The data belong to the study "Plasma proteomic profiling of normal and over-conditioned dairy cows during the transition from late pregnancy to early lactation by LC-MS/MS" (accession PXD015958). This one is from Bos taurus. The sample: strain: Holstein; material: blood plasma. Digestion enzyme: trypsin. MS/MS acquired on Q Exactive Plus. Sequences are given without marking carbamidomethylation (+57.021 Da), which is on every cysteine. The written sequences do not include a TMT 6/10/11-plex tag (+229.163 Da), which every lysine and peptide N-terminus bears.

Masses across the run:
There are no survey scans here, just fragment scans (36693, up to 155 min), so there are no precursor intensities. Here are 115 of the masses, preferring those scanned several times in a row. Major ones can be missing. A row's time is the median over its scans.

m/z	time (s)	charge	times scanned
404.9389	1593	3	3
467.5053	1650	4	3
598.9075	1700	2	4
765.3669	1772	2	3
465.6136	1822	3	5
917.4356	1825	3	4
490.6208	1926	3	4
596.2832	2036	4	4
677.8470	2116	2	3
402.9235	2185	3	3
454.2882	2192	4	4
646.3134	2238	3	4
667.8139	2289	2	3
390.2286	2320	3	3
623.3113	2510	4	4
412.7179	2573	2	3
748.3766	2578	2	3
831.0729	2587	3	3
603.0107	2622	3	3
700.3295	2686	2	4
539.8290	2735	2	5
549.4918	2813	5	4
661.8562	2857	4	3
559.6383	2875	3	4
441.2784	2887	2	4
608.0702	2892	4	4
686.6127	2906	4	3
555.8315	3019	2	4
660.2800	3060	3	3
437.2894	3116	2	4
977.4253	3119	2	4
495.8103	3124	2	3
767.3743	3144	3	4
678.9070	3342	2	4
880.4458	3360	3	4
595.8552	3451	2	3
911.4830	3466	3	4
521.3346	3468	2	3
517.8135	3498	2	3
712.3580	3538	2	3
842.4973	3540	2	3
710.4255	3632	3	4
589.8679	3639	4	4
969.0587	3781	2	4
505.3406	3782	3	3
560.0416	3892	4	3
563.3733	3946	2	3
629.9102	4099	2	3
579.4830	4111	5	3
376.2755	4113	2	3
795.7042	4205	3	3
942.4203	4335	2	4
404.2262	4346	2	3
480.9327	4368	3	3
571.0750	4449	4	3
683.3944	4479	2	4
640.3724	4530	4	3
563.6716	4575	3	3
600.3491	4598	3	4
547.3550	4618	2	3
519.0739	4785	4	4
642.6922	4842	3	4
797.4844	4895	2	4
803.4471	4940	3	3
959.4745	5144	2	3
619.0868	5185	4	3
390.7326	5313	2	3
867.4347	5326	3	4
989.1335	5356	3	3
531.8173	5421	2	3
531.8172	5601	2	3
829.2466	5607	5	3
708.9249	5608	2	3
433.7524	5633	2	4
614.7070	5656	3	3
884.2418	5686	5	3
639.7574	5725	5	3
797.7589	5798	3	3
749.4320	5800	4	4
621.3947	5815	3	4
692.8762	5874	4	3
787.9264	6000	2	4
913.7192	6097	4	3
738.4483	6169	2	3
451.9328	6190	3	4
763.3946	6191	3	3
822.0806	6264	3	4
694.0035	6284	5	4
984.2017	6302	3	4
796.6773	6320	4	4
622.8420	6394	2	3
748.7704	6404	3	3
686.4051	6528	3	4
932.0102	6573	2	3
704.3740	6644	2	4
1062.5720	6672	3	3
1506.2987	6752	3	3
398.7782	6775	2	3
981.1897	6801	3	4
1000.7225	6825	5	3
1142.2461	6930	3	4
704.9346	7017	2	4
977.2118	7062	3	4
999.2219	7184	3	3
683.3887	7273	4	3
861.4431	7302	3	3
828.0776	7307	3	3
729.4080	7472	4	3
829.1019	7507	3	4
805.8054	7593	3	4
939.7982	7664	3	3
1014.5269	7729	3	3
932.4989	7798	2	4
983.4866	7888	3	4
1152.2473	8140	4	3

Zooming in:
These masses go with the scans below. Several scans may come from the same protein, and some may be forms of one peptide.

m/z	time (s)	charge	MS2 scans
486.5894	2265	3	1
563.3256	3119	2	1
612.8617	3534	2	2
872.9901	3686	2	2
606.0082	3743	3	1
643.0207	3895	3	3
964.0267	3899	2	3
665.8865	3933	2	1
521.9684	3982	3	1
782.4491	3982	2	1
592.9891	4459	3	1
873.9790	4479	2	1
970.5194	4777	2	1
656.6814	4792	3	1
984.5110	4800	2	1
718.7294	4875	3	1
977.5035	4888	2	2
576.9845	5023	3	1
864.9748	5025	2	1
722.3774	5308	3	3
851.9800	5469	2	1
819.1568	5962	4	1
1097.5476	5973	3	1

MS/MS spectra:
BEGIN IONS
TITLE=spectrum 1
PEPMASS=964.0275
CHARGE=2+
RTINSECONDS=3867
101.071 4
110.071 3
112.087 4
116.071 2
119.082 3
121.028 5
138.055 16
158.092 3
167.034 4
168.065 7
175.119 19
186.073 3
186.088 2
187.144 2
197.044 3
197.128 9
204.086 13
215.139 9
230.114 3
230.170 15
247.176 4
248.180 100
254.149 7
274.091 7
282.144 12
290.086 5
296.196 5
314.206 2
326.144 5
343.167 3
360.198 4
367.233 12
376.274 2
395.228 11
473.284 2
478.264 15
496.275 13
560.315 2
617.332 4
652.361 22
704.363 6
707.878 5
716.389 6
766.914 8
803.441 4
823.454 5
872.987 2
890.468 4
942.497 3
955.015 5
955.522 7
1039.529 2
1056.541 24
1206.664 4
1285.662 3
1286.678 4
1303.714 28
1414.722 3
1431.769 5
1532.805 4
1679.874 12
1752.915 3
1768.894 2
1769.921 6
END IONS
Peaks accounted for: immonium Q at 101.071, immonium R-NH3 at 112.087, y1-NH3 at 158.092, y1 at 175.119, intact tag at 230.170, y3-NH3 at 343.167, y3 at 360.198, y4 at 473.284, y5 at 560.315, y6 at 617.332, y7 at 704.363, y8 at 803.441, y9 at 890.468, parent-H2O²⁺ at 955.015, parent-NH3²⁺ at 955.522, y11-H2O at 1056.541, b10-NH3 at 1206.664, y13-H2O at 1285.662, b16 at 1752.915
Matches:
1) Q[Ammonia-loss]AVLTQPSSVSGSLGQR: 0.40
2) QAVLTQ[Ammonia-loss]PSSVSGSLGQR: 0.30

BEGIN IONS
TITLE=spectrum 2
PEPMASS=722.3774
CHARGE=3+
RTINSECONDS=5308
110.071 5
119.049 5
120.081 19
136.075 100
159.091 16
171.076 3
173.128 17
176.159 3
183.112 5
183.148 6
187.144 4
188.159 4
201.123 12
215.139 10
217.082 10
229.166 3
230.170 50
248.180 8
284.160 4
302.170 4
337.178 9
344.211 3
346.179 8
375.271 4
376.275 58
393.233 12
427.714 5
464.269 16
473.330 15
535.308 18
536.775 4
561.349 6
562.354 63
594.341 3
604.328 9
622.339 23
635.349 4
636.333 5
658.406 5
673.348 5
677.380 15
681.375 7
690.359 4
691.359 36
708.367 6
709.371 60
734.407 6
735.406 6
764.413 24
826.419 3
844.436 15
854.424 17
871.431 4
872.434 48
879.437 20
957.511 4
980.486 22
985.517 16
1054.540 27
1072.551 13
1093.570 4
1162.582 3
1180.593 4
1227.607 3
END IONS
Peaks accounted for: immonium Y at 136.075, immonium W at 159.091, int LS-CO at 173.128, int LS-H2O at 183.112, int LT-CO at 187.144, int LS at 201.123, int LT at 215.139, int TD at 217.082, intact tag at 230.170, int SLT-H2O at 284.160, int SLT at 302.170, y1 at 376.275, b1 at 393.233, b2 at 464.269, b3 at 535.308, y2 at 562.354, a4 at 594.341, b4-H2O at 604.328, b4 at 622.339, y3 at 677.380, a5 at 681.375, b5-H2O at 691.359, b5 at 709.371, y4 at 764.413, a6 at 844.436, b6-H2O at 854.424, b6 at 872.434, y5 at 879.437, y6 at 980.486, b7 at 985.517, b8-H2O at 1054.540, b8 at 1072.551, y7 at 1093.570, y8-H2O at 1162.582, y8 at 1180.593
Matches:
1) YAASSYLSLTDSDWK: 0.99

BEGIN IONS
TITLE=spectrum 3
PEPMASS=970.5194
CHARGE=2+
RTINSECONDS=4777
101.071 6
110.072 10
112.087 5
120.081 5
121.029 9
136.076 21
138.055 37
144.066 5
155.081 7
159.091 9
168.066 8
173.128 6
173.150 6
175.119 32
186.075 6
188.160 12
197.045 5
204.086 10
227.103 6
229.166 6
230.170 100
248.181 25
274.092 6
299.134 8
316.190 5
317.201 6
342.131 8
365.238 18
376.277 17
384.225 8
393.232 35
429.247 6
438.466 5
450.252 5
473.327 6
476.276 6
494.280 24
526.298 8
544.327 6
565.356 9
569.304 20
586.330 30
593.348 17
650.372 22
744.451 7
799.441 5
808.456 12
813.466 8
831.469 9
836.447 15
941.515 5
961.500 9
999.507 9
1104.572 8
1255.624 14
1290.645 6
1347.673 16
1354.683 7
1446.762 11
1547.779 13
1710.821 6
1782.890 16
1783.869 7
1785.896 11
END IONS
Peaks accounted for: immonium Q at 101.071, immonium R-NH3 at 112.087, immonium Y at 136.076, int PG at 155.081, immonium W at 159.091, y1 at 175.119, intact tag at 230.170, int PGSG at 299.134, a1 at 365.238, b1 at 393.232, b2-H2O at 476.276, b2 at 494.280, a3 at 565.356, y6-NH3 at 569.304, y6 at 586.330, b3 at 593.348, b4 at 650.372, a5 at 808.456, y8 at 813.466, b5 at 836.447, y9 at 941.515, parent-H2O²⁺ at 961.500, b6 at 999.507, y10 at 1104.572, b8 at 1255.624, y11 at 1290.645, y12 at 1347.673, b9 at 1354.683, y13 at 1446.762, y14 at 1547.779
Matches:
1) YTVGWYQQVPGSGLR: 0.99

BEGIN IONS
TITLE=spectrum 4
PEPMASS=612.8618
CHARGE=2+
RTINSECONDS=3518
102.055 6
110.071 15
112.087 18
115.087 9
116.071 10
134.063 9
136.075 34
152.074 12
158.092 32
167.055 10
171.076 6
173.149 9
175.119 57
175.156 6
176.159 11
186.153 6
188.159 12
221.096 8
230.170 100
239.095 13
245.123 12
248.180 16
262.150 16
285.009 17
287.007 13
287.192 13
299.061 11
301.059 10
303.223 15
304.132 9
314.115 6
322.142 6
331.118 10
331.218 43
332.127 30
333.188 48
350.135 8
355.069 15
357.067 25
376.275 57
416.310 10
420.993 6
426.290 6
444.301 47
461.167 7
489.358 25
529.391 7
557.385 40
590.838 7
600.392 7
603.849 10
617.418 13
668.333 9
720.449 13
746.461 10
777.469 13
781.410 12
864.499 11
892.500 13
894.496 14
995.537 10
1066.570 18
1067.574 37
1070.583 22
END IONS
Peaks accounted for: immonium R-NH3 at 112.087, immonium Y at 136.075, y1-NH3 at 158.092, y1 at 175.119, intact tag at 230.170, y2-NH3 at 245.123, y2 at 262.150, a1 at 303.223, b1 at 331.218, a2 at 416.310, b2-H2O at 426.290, b2 at 444.301, a3 at 529.391, b3 at 557.385, parent-H2O²⁺ at 603.849, y6 at 668.333, b4 at 720.449, y8 at 894.496
Matches:
1) TLIYAATSR: 0.99

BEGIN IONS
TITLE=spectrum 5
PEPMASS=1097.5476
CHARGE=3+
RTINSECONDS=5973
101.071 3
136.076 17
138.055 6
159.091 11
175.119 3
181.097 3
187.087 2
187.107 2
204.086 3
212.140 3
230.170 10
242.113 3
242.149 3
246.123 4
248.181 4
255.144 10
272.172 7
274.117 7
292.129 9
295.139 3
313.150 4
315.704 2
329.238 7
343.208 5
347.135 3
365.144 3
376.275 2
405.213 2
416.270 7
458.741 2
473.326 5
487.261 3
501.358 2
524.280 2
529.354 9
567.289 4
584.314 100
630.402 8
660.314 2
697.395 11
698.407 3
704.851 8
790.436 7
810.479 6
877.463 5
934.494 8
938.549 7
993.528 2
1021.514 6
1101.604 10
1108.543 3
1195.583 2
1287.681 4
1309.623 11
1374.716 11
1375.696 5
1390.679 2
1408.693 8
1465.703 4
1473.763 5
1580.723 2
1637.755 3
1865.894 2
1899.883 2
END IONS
Peaks accounted for: immonium Q at 101.071, immonium Y at 136.076, immonium W at 159.091, y1 at 175.119, intact tag at 230.170, int PGS at 242.113, b1 at 329.238, b2 at 416.270, a3 at 501.358, b3 at 529.354, b4 at 630.402, b5 at 790.436, b6 at 877.463, b7 at 934.494, a8 at 993.528, b8 at 1021.514, b9 at 1108.543, b10 at 1195.583, b11 at 1309.623
Matches:
1) VSITCSGSSSNIGTYTVGWYQQVPGSGLR: 0.90

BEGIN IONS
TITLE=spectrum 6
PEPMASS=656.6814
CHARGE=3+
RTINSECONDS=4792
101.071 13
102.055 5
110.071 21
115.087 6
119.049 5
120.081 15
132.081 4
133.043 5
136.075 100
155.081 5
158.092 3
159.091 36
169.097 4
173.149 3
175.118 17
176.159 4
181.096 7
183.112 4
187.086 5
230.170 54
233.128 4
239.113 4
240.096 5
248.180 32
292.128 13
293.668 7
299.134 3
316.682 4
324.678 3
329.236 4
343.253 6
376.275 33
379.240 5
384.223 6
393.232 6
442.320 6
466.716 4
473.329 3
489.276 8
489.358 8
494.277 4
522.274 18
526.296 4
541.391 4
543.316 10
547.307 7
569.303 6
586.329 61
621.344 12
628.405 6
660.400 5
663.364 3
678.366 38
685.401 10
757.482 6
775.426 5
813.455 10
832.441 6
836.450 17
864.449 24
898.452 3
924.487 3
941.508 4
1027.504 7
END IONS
Peaks accounted for: no ion series assigned
Matches: no reliable match

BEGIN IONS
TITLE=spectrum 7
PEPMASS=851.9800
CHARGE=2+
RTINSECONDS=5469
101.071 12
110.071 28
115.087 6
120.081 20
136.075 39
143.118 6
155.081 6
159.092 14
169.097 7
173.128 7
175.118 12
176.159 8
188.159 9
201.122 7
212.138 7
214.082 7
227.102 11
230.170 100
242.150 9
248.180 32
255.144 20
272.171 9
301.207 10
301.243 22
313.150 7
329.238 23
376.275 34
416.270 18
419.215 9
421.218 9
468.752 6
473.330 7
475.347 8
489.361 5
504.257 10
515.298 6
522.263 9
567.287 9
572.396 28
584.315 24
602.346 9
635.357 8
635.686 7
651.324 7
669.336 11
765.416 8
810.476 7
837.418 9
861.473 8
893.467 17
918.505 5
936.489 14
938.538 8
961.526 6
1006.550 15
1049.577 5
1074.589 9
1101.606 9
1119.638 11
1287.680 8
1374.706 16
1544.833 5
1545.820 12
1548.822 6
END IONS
Peaks accounted for: immonium Q at 101.071, immonium Y at 136.075, immonium W at 159.092, y1 at 175.118, intact tag at 230.170, y2-NH3 at 255.144, y2 at 272.171, a1 at 301.243, int PGSA at 313.150, b1 at 329.238, b2 at 416.270, y6-NH3 at 567.287, y6 at 584.315, b3 at 602.346, b4 at 765.416, y8 at 810.476, b5 at 893.467, y9 at 938.538, b6 at 1006.550, y10 at 1101.606, b7 at 1119.638, y11 at 1287.680, y12 at 1374.706
Matches:
1) VSWYQLIPGSAPR: 0.99

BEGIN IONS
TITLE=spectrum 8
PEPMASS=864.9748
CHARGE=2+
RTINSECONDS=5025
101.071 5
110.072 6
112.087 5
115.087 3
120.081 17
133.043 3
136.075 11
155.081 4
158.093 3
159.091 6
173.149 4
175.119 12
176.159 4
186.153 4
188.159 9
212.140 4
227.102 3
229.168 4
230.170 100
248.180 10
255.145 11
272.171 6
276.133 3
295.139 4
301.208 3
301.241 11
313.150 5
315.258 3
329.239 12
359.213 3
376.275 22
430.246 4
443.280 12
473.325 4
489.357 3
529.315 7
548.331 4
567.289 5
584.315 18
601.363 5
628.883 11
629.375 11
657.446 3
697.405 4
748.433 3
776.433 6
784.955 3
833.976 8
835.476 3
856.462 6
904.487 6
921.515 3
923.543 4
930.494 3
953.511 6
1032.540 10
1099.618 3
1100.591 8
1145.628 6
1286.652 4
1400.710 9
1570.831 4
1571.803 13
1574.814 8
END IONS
Peaks accounted for: immonium Q at 101.071, immonium R-NH3 at 112.087, immonium F at 120.081, y1-NH3 at 158.093, immonium W at 159.091, y1 at 175.119, intact tag at 230.170, y2-NH3 at 255.145, y2 at 272.171, a1 at 301.241, int PGSA at 313.150, b1 at 329.239, y4 at 430.246, b2 at 443.280, y6-NH3 at 567.289, y6 at 584.315, a3 at 601.363, y7 at 697.405, a4 at 748.433, b4 at 776.433, parent-NH3²⁺ at 856.462, b5 at 904.487, y9 at 953.511, b6 at 1032.540, y10 at 1100.591, b7 at 1145.628, y11 at 1286.652, y12 at 1400.710
Matches:
1) VNWFQQIPGSAPR: 0.99

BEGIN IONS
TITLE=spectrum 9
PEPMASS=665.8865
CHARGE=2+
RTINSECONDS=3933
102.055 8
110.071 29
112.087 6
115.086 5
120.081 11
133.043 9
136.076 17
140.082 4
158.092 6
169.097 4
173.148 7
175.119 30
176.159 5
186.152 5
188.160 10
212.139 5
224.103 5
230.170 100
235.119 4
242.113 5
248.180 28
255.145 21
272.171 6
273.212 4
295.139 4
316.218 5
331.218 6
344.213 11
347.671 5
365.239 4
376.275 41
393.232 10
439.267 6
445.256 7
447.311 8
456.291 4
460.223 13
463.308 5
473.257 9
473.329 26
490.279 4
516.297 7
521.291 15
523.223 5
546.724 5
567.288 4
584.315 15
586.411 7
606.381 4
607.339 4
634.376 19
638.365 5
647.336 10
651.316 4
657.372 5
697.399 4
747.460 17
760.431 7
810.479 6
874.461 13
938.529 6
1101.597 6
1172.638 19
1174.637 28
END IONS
Compared with scan 7, the neutral mass is about 372.19 Da lighter. The peaks in common include that scan's y1, y2, y6 and y8. Moved by the same mass: that scan's b4 to 393.232 (b1 here), b5 to 521.291 (b2 here), b6 to 634.376 (b3 here), b7 to 747.460 (b4 here).
Peaks accounted for: immonium R-NH3 at 112.087, immonium Y at 136.076, y1-NH3 at 158.092, y1 at 175.119, int PGS-H2O at 224.103, intact tag at 230.170, int PGS at 242.113, y2-NH3 at 255.145, y2 at 272.171, a1 at 365.239, b1 at 393.232, b2 at 521.291, y6-NH3 at 567.288, y6 at 584.315, a3 at 606.381, b3 at 634.376, parent-NH3²⁺ at 657.372, y7 at 697.399, b4 at 747.460, y8 at 810.479
Matches:
1) YQLIPGSAPR: 0.99

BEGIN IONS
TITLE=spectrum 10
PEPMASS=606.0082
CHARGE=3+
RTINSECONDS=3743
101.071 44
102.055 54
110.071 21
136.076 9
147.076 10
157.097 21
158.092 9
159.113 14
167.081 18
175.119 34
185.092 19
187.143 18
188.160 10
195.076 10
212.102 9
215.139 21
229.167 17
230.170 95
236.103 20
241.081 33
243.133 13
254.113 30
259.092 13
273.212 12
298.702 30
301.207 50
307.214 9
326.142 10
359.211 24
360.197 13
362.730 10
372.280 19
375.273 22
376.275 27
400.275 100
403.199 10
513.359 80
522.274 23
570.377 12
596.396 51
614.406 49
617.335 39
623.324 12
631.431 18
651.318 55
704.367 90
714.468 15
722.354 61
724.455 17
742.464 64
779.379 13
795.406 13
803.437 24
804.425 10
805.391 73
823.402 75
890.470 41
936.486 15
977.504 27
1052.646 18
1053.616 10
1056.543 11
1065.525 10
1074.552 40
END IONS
Peaks accounted for: immonium Q at 101.071, int PS-CO at 157.097, y1-NH3 at 158.092, int PS-H2O at 167.081, y1 at 175.119, int PS at 185.092, int LT-CO at 187.143, int LT at 215.139, intact tag at 230.170, a1 at 273.212, b1 at 301.207, y3 at 360.197, a2 at 372.280, b2 at 400.275, b3 at 513.359, b4-H2O at 596.396, b4 at 614.406, y6 at 617.335, y7 at 704.367, a5 at 714.468, b5-H2O at 724.455, b5 at 742.464, y8 at 803.437, y9 at 890.470, y10 at 977.504, y11-H2O at 1056.543, y11 at 1074.552
Matches:
1) AVLTQPSSVSGSLGQR: 0.99

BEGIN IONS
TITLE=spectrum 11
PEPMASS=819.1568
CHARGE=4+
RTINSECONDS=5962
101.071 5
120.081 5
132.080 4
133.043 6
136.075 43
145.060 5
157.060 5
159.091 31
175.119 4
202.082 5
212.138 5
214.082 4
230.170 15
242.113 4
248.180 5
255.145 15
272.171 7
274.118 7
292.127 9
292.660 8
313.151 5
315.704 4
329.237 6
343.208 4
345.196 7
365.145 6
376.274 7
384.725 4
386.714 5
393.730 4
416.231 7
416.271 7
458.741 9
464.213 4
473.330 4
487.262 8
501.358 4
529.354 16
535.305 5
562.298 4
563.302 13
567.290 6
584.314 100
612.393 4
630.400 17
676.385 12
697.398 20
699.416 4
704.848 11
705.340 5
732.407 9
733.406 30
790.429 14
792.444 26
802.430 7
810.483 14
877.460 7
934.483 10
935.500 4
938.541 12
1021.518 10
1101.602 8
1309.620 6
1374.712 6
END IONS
Peaks accounted for: immonium Q at 101.071, immonium C(cam) at 133.043, immonium Y at 136.075, int SG at 145.060, immonium W at 159.091, y1 at 175.119, int SN at 202.082, intact tag at 230.170, int PGS at 242.113, y2-NH3 at 255.145, y2 at 272.171, int SW at 274.118, int YQ at 292.127, y6²⁺ at 292.660, int PGSA at 313.151, b1 at 329.237, y3 at 343.208, b2 at 416.271, y5 at 487.262, a3 at 501.358, b3 at 529.354, y6-NH3 at 567.290, y6 at 584.314, b4-H2O at 612.393, b4 at 630.400, y7 at 697.398, b5 at 790.429, y8 at 810.483, b6 at 877.460, b7 at 934.483, y9 at 938.541, b8 at 1021.518, y10 at 1101.602, b11 at 1309.620, y12 at 1374.712
Matches:
1) VSITCSGSSSNVGNGYVSWYQLIPGSAPR isolated at M+1: 0.90

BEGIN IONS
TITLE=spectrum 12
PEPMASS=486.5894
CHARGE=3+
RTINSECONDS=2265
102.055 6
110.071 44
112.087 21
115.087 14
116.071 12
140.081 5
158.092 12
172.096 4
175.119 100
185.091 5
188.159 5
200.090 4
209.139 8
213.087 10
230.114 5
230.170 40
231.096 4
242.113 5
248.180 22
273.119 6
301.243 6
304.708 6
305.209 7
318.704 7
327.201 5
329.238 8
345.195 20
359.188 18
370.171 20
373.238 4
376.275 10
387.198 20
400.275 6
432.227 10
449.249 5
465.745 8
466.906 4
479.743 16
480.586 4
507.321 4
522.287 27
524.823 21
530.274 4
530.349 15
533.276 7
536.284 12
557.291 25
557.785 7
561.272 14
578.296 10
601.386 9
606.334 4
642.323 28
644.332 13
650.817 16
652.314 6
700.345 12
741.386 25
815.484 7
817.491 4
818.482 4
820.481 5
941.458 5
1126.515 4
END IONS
Peaks accounted for: immonium E at 102.055, immonium R-NH3 at 112.087, y1-NH3 at 158.092, y1 at 175.119, int PS at 185.091, int PD at 213.087, intact tag at 230.170, int PSG at 242.113, y2-NH3 at 273.119, b1 at 345.195, b4²⁺ at 359.188, y3-NH3 at 370.171, y3 at 387.198, b2 at 432.227, y8²⁺ at 449.249, b7²⁺ at 479.743, parent-H2O³⁺ at 480.586, a3 at 533.276, b8²⁺ at 536.284, y10²⁺ at 557.291, b3 at 561.272, b10²⁺ at 642.323, y6 at 644.332, b4-NH3 at 700.345, y7 at 741.386, b7-NH3 at 941.458
Matches:
1) DSERPSGIPDR: 0.99

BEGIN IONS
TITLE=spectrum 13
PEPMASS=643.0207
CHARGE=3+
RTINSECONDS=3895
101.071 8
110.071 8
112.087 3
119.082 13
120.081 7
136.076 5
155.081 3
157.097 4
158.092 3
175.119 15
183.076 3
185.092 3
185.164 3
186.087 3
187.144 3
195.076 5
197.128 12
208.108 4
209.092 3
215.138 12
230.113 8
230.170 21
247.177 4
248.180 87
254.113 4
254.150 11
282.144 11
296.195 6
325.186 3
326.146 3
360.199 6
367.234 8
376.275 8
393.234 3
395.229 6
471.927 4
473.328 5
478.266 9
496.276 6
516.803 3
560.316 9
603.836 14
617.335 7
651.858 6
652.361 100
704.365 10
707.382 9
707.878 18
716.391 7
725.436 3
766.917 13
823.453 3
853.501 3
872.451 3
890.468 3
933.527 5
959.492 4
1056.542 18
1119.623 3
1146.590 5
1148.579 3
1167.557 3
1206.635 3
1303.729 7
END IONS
Peaks accounted for: immonium Q at 101.071, immonium R-NH3 at 112.087, y1-NH3 at 158.092, y1 at 175.119, intact tag at 230.170, y3 at 360.199, y5 at 560.316, y6 at 617.335, y7 at 704.365, b5-NH3 at 725.436, b6 at 853.501, y9-H2O at 872.451, y9 at 890.468, b7-NH3 at 933.527, y10-H2O at 959.492, y11-H2O at 1056.542
Matches:
1) QAVLTQ[Ammonia-loss]PSSVSGSLGQR: 0.20
2) Q[Ammonia-loss]AVLTQPSSVSGSLGQR: 0.15

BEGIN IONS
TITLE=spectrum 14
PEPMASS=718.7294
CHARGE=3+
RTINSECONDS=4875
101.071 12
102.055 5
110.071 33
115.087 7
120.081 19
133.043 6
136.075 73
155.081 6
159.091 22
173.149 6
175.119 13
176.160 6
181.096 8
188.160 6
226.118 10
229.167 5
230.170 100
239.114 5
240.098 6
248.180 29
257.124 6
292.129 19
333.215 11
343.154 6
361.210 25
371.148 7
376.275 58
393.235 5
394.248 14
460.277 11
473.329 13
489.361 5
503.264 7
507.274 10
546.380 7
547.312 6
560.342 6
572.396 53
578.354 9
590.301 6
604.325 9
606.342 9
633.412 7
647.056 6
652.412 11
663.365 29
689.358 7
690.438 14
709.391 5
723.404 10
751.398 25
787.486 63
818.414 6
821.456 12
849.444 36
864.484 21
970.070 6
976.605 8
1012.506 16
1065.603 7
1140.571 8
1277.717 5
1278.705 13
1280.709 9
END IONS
Peaks accounted for: immonium Q at 101.071, immonium Y at 136.075, immonium W at 159.091, intact tag at 230.170, y1 at 376.275, b1 at 393.235, y6²⁺ at 394.248, y2 at 489.361, y3 at 546.380, y4 at 633.412, b4 at 663.365, y5 at 690.438, y6 at 787.486, b5 at 849.444, b6 at 1012.506, b7 at 1140.571
Matches:
1) YGVNWYQQVPGSGLK: 0.99

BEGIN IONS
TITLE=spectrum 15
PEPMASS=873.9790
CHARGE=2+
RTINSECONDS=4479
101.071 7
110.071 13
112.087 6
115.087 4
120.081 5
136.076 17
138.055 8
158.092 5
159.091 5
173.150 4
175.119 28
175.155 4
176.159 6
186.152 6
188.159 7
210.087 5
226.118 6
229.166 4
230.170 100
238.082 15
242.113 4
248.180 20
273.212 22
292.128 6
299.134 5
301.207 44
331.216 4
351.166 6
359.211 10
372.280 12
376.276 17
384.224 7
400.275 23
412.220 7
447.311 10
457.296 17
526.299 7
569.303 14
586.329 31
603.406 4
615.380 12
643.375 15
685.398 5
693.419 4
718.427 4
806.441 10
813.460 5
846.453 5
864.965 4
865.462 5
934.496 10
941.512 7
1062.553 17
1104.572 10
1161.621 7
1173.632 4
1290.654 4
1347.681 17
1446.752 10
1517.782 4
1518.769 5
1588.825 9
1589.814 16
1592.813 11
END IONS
Peaks accounted for: immonium Q at 101.071, immonium R-NH3 at 112.087, immonium Y at 136.076, y1-NH3 at 158.092, immonium W at 159.091, y1 at 175.119, intact tag at 230.170, int PGS at 242.113, a1 at 273.212, int YQ at 292.128, int PGSG at 299.134, b1 at 301.207, a2 at 372.280, b2 at 400.275, int PGSGL at 412.220, b3 at 457.296, y6-NH3 at 569.303, y6 at 586.329, a4 at 615.380, b4 at 643.375, y7 at 685.398, b5 at 806.441, y8 at 813.460, parent-H2O²⁺ at 864.965, parent-NH3²⁺ at 865.462, b6 at 934.496, y9 at 941.512, b7 at 1062.553, y10 at 1104.572, b8 at 1161.621, y11 at 1290.654, y12 at 1347.681, y13 at 1446.752
Matches:
1) AVGWYQQVPGSGLR: 0.99

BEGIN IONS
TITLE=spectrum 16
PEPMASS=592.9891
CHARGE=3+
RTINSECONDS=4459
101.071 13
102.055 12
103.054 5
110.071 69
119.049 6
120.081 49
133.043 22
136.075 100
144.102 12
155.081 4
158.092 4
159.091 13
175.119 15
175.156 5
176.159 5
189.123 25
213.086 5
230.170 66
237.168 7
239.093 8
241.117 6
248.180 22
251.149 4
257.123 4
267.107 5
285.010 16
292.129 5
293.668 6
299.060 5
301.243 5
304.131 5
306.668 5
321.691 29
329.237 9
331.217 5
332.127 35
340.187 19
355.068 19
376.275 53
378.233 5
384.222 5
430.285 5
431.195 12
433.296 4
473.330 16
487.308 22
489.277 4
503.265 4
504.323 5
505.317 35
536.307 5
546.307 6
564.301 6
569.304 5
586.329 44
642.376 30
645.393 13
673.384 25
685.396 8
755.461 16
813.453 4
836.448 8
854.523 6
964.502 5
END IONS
Relative to scan 3, this peptide measures about 163.08 Da lighter. The peaks in common include that scan's y1, y6 and y8. Shifted by that mass: that scan's b5 to 673.384 (b4 here), b6 to 836.448 (b5 here).
Peaks accounted for: immonium Q at 101.071, immonium Y at 136.075, y1-NH3 at 158.092, immonium W at 159.091, y1 at 175.119, intact tag at 230.170, y6²⁺ at 293.668, b1 at 331.217, b2 at 430.285, b3 at 487.308, y5 at 489.277, y6-NH3 at 569.304, y6 at 586.329, a4 at 645.393, b4 at 673.384, y7 at 685.396, y8 at 813.453, b5 at 836.448, b6 at 964.502
Matches:
1) TVGWYQQVPGSGLR: 0.99

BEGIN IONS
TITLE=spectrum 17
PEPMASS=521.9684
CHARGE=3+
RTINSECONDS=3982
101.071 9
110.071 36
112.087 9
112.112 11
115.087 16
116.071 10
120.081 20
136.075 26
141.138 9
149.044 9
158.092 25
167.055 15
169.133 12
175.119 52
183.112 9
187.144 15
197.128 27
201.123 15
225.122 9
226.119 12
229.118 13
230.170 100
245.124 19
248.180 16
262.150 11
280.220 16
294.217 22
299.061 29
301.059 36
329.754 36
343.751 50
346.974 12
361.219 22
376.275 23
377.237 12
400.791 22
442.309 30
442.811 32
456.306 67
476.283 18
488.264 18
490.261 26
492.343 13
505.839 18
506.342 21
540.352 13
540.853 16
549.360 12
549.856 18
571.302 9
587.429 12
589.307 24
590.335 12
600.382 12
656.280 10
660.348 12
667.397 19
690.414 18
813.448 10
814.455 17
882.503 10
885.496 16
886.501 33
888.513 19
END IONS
Peaks accounted for: no ion series assigned
Matches: none found

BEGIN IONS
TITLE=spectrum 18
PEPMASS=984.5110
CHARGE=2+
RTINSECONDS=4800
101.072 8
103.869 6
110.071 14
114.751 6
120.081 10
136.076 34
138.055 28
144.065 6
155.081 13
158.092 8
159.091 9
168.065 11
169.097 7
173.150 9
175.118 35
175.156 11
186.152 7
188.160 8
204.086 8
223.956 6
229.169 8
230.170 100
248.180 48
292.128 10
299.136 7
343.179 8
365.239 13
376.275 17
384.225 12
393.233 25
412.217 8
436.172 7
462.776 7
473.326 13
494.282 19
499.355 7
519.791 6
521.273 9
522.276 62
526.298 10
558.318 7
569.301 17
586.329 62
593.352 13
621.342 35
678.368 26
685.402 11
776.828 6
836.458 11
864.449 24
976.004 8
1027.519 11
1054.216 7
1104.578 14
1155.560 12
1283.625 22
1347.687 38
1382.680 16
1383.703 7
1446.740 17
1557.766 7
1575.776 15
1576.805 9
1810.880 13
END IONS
Peaks accounted for: no ion series assigned
Matches: not identified

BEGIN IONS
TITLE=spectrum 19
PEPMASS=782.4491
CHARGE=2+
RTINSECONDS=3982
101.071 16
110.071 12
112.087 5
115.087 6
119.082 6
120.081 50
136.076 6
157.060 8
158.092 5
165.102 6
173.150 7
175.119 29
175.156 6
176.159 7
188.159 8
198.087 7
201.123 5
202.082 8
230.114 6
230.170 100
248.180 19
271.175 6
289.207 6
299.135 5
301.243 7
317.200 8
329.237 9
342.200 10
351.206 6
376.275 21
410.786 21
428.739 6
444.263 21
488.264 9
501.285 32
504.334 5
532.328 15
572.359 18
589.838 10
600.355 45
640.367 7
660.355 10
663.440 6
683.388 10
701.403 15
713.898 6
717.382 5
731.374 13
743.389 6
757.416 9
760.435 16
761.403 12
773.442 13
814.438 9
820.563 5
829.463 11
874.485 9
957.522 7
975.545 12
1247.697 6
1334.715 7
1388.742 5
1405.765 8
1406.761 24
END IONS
Peaks accounted for: no ion series assigned
Matches: no reliable match

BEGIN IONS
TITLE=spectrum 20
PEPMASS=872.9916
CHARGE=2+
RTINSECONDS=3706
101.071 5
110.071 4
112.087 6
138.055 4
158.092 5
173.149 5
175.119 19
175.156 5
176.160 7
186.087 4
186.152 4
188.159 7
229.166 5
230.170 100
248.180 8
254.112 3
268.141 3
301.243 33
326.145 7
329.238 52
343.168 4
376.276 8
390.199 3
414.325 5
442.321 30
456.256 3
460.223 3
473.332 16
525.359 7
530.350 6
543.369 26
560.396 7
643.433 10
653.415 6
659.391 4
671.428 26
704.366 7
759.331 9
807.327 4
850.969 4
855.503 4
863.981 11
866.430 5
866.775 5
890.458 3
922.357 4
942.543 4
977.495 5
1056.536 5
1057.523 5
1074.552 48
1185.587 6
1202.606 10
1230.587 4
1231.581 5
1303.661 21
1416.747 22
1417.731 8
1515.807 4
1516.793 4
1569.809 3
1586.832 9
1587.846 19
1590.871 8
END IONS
Relative to scan 10, the neutral mass is about 71.03 Da lighter. The peaks in common include that scan's y1, y7, y9, y10 and y11. Moved by the same mass: that scan's b2 to 329.238 (b1 here), b3 to 442.321 (b2 here), b4 to 543.369 (b3 here), b5 to 671.428 (b4 here).
Peaks accounted for: immonium Q at 101.071, immonium R-NH3 at 112.087, y1-NH3 at 158.092, y1 at 175.119, int GQ at 186.087, intact tag at 230.170, a1 at 301.243, b1 at 329.238, y3-NH3 at 343.168, a2 at 414.325, b2 at 442.321, y4-NH3 at 456.256, b3-H2O at 525.359, b3 at 543.369, a4 at 643.433, b4-H2O at 653.415, b4 at 671.428, y7 at 704.366, b6 at 855.503, parent-H2O²⁺ at 863.981, y9 at 890.458, b7 at 942.543, y10 at 977.495, y11-H2O at 1056.536, y11-NH3 at 1057.523, y11 at 1074.552, y12-NH3 at 1185.587, y12 at 1202.606, y13 at 1303.661, y14 at 1416.747
Matches:
1) VLTQPSSVSGSLGQR: 0.99

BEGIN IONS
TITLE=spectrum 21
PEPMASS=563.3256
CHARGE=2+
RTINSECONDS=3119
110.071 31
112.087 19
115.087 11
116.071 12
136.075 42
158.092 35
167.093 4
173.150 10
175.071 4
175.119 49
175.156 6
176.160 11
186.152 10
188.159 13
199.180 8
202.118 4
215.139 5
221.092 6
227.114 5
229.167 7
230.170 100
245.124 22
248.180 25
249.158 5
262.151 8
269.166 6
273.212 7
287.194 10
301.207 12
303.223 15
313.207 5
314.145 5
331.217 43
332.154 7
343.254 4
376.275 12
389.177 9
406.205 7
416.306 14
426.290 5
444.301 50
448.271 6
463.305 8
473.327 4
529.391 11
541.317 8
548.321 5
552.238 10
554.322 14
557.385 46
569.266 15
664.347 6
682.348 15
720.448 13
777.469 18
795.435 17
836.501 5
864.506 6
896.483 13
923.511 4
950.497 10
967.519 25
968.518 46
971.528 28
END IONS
Peaks accounted for: immonium R-NH3 at 112.087, immonium Y at 136.075, y1-NH3 at 158.092, int SS at 175.071, y1 at 175.119, int YG at 221.092, intact tag at 230.170, y2-NH3 at 245.124, y2 at 262.151, a1 at 303.223, b1 at 331.217, y3-NH3 at 332.154, y4-NH3 at 389.177, y4 at 406.205, a2 at 416.306, b2-H2O at 426.290, b2 at 444.301, a3 at 529.391, y5-NH3 at 552.238, parent-H2O²⁺ at 554.322, b3 at 557.385, y5 at 569.266, y6-H2O at 664.347, y6 at 682.348, b4 at 720.448, b5 at 777.469, y7 at 795.435, a6 at 836.501, b6 at 864.506
Matches:
1) TIIYGSSR: 0.99

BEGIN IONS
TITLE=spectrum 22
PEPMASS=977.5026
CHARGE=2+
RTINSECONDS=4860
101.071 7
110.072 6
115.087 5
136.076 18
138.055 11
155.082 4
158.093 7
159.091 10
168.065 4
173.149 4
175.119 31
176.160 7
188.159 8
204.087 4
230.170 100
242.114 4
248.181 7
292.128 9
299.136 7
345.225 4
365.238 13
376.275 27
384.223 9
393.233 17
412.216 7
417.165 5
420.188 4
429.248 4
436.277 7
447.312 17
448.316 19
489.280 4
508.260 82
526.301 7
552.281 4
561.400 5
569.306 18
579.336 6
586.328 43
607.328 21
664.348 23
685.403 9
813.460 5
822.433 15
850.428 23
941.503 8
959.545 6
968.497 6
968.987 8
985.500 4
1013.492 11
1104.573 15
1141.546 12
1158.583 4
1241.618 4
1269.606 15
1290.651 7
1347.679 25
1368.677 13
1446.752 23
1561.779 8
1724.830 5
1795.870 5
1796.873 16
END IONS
Peaks accounted for: immonium Q at 101.071, immonium Y at 136.076, y1-NH3 at 158.093, immonium W at 159.091, y1 at 175.119, intact tag at 230.170, int PGS at 242.114, int PGSG at 299.136, y3 at 345.225, a1 at 365.238, b1 at 393.233, int PGSGL at 412.216, int YQQ at 420.188, y5 at 489.280, y6-NH3 at 569.306, y6 at 586.328, b4 at 664.348, y7 at 685.403, y8 at 813.460, a5 at 822.433, b5 at 850.428, y9 at 941.503, parent-H2O²⁺ at 968.497, parent-NH3²⁺ at 968.987, a6 at 985.500, b6 at 1013.492, y10 at 1104.573, b7 at 1141.546, a8 at 1241.618, b8 at 1269.606, y11 at 1290.651, b9 at 1368.677, y14 at 1561.779
Matches:
1) YGVDWYQQVPGSGLR: 0.99

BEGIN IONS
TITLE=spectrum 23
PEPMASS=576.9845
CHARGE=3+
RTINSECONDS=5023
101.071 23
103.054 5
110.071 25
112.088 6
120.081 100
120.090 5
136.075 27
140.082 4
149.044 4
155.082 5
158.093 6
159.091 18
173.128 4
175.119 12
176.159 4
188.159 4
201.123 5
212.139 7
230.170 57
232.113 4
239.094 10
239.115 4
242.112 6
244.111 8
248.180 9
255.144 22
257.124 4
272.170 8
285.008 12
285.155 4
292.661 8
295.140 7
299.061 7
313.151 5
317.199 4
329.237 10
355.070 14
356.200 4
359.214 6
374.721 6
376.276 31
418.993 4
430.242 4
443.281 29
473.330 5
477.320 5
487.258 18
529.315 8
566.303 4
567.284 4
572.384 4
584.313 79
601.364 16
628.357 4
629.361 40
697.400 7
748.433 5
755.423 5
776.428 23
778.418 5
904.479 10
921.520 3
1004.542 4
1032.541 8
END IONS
The same neutral mass as scan 8, in a different charge state and at about the same time. Recurring here: scan 8's b4, b5, b6, y1, y2, y4, y6 and y7.
Peaks accounted for: immonium Q at 101.071, immonium R-NH3 at 112.088, immonium F at 120.081, int PG at 155.082, y1-NH3 at 158.093, immonium W at 159.091, y1 at 175.119, intact tag at 230.170, int PGS at 242.112, y2-NH3 at 255.144, int QQ at 257.124, y2 at 272.170, y6²⁺ at 292.661, int PGSA at 313.151, b1 at 329.237, y4 at 430.242, b2 at 443.281, y5 at 487.258, y6-H2O at 566.303, y6-NH3 at 567.284, y6 at 584.313, a3 at 601.364, b3 at 629.361, y7 at 697.400, a4 at 748.433, b4 at 776.428, b5 at 904.479, b6 at 1032.541
Matches:
1) VNWFQQIPGSAPR: 0.99

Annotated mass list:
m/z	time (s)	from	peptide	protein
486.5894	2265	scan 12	DSERPSGIPDR	a variant or close relative of IGL@
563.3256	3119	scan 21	TIIYGSSR	a variant or close relative of IGL@
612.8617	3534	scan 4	TLIYAATSR	a variant or close relative of IGL@
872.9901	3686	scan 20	VLTQPSSVSGSLGQR	IGL@
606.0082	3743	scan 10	AVLTQPSSVSGSLGQR	IGL@
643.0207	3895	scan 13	QAVLTQ[Ammonia-loss]PSSVSGSLGQR (only a guess)	IGL@, if the peptide is right
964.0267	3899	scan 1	Q[Ammonia-loss]AVLTQPSSVSGSLGQR (only a guess)	IGL@, if the peptide is right
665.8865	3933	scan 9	YQLIPGSAPR	a variant or close relative of IGL@
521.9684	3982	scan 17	not assigned	-
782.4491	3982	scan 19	not assigned	-
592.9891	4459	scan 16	TVGWYQQVPGSGLR	a variant or close relative of IGL@
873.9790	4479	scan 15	AVGWYQQVPGSGLR	a variant or close relative of IGL@
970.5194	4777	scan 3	YTVGWYQQVPGSGLR	a variant or close relative of IGL@
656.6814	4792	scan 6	not assigned	-
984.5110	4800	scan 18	not assigned	-
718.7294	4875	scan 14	YGVNWYQQVPGSGLK	a variant or close relative of IGL@
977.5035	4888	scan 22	YGVDWYQQVPGSGLR	a variant or close relative of IGL@
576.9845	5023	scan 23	VNWFQQIPGSAPR	a variant or close relative of IGL@
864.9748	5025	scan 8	VNWFQQIPGSAPR	a variant or close relative of IGL@
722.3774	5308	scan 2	YAASSYLSLTDSDWK	a variant or close relative of IGL@
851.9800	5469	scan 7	VSWYQLIPGSAPR	a variant or close relative of IGL@
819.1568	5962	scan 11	VSITCSGSSSNVGNGYVSWYQLIPGSAPR isolated at M+1	a variant or close relative of IGL@
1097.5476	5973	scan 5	VSITCSGSSSNIGTYTVGWYQQVPGSGLR	a variant or close relative of IGL@

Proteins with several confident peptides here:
- Scans 2, 3, 4, 5, 7, 8, 9, 10, 11, 12, 14, 15, 16, 20, 21, 22 and 23: 16 peptides of Immunoglobulin light chain, lambda gene cluster (IGL@, Q1RMN8) or of its close relatives. Scans 1 and 13 may belong here too.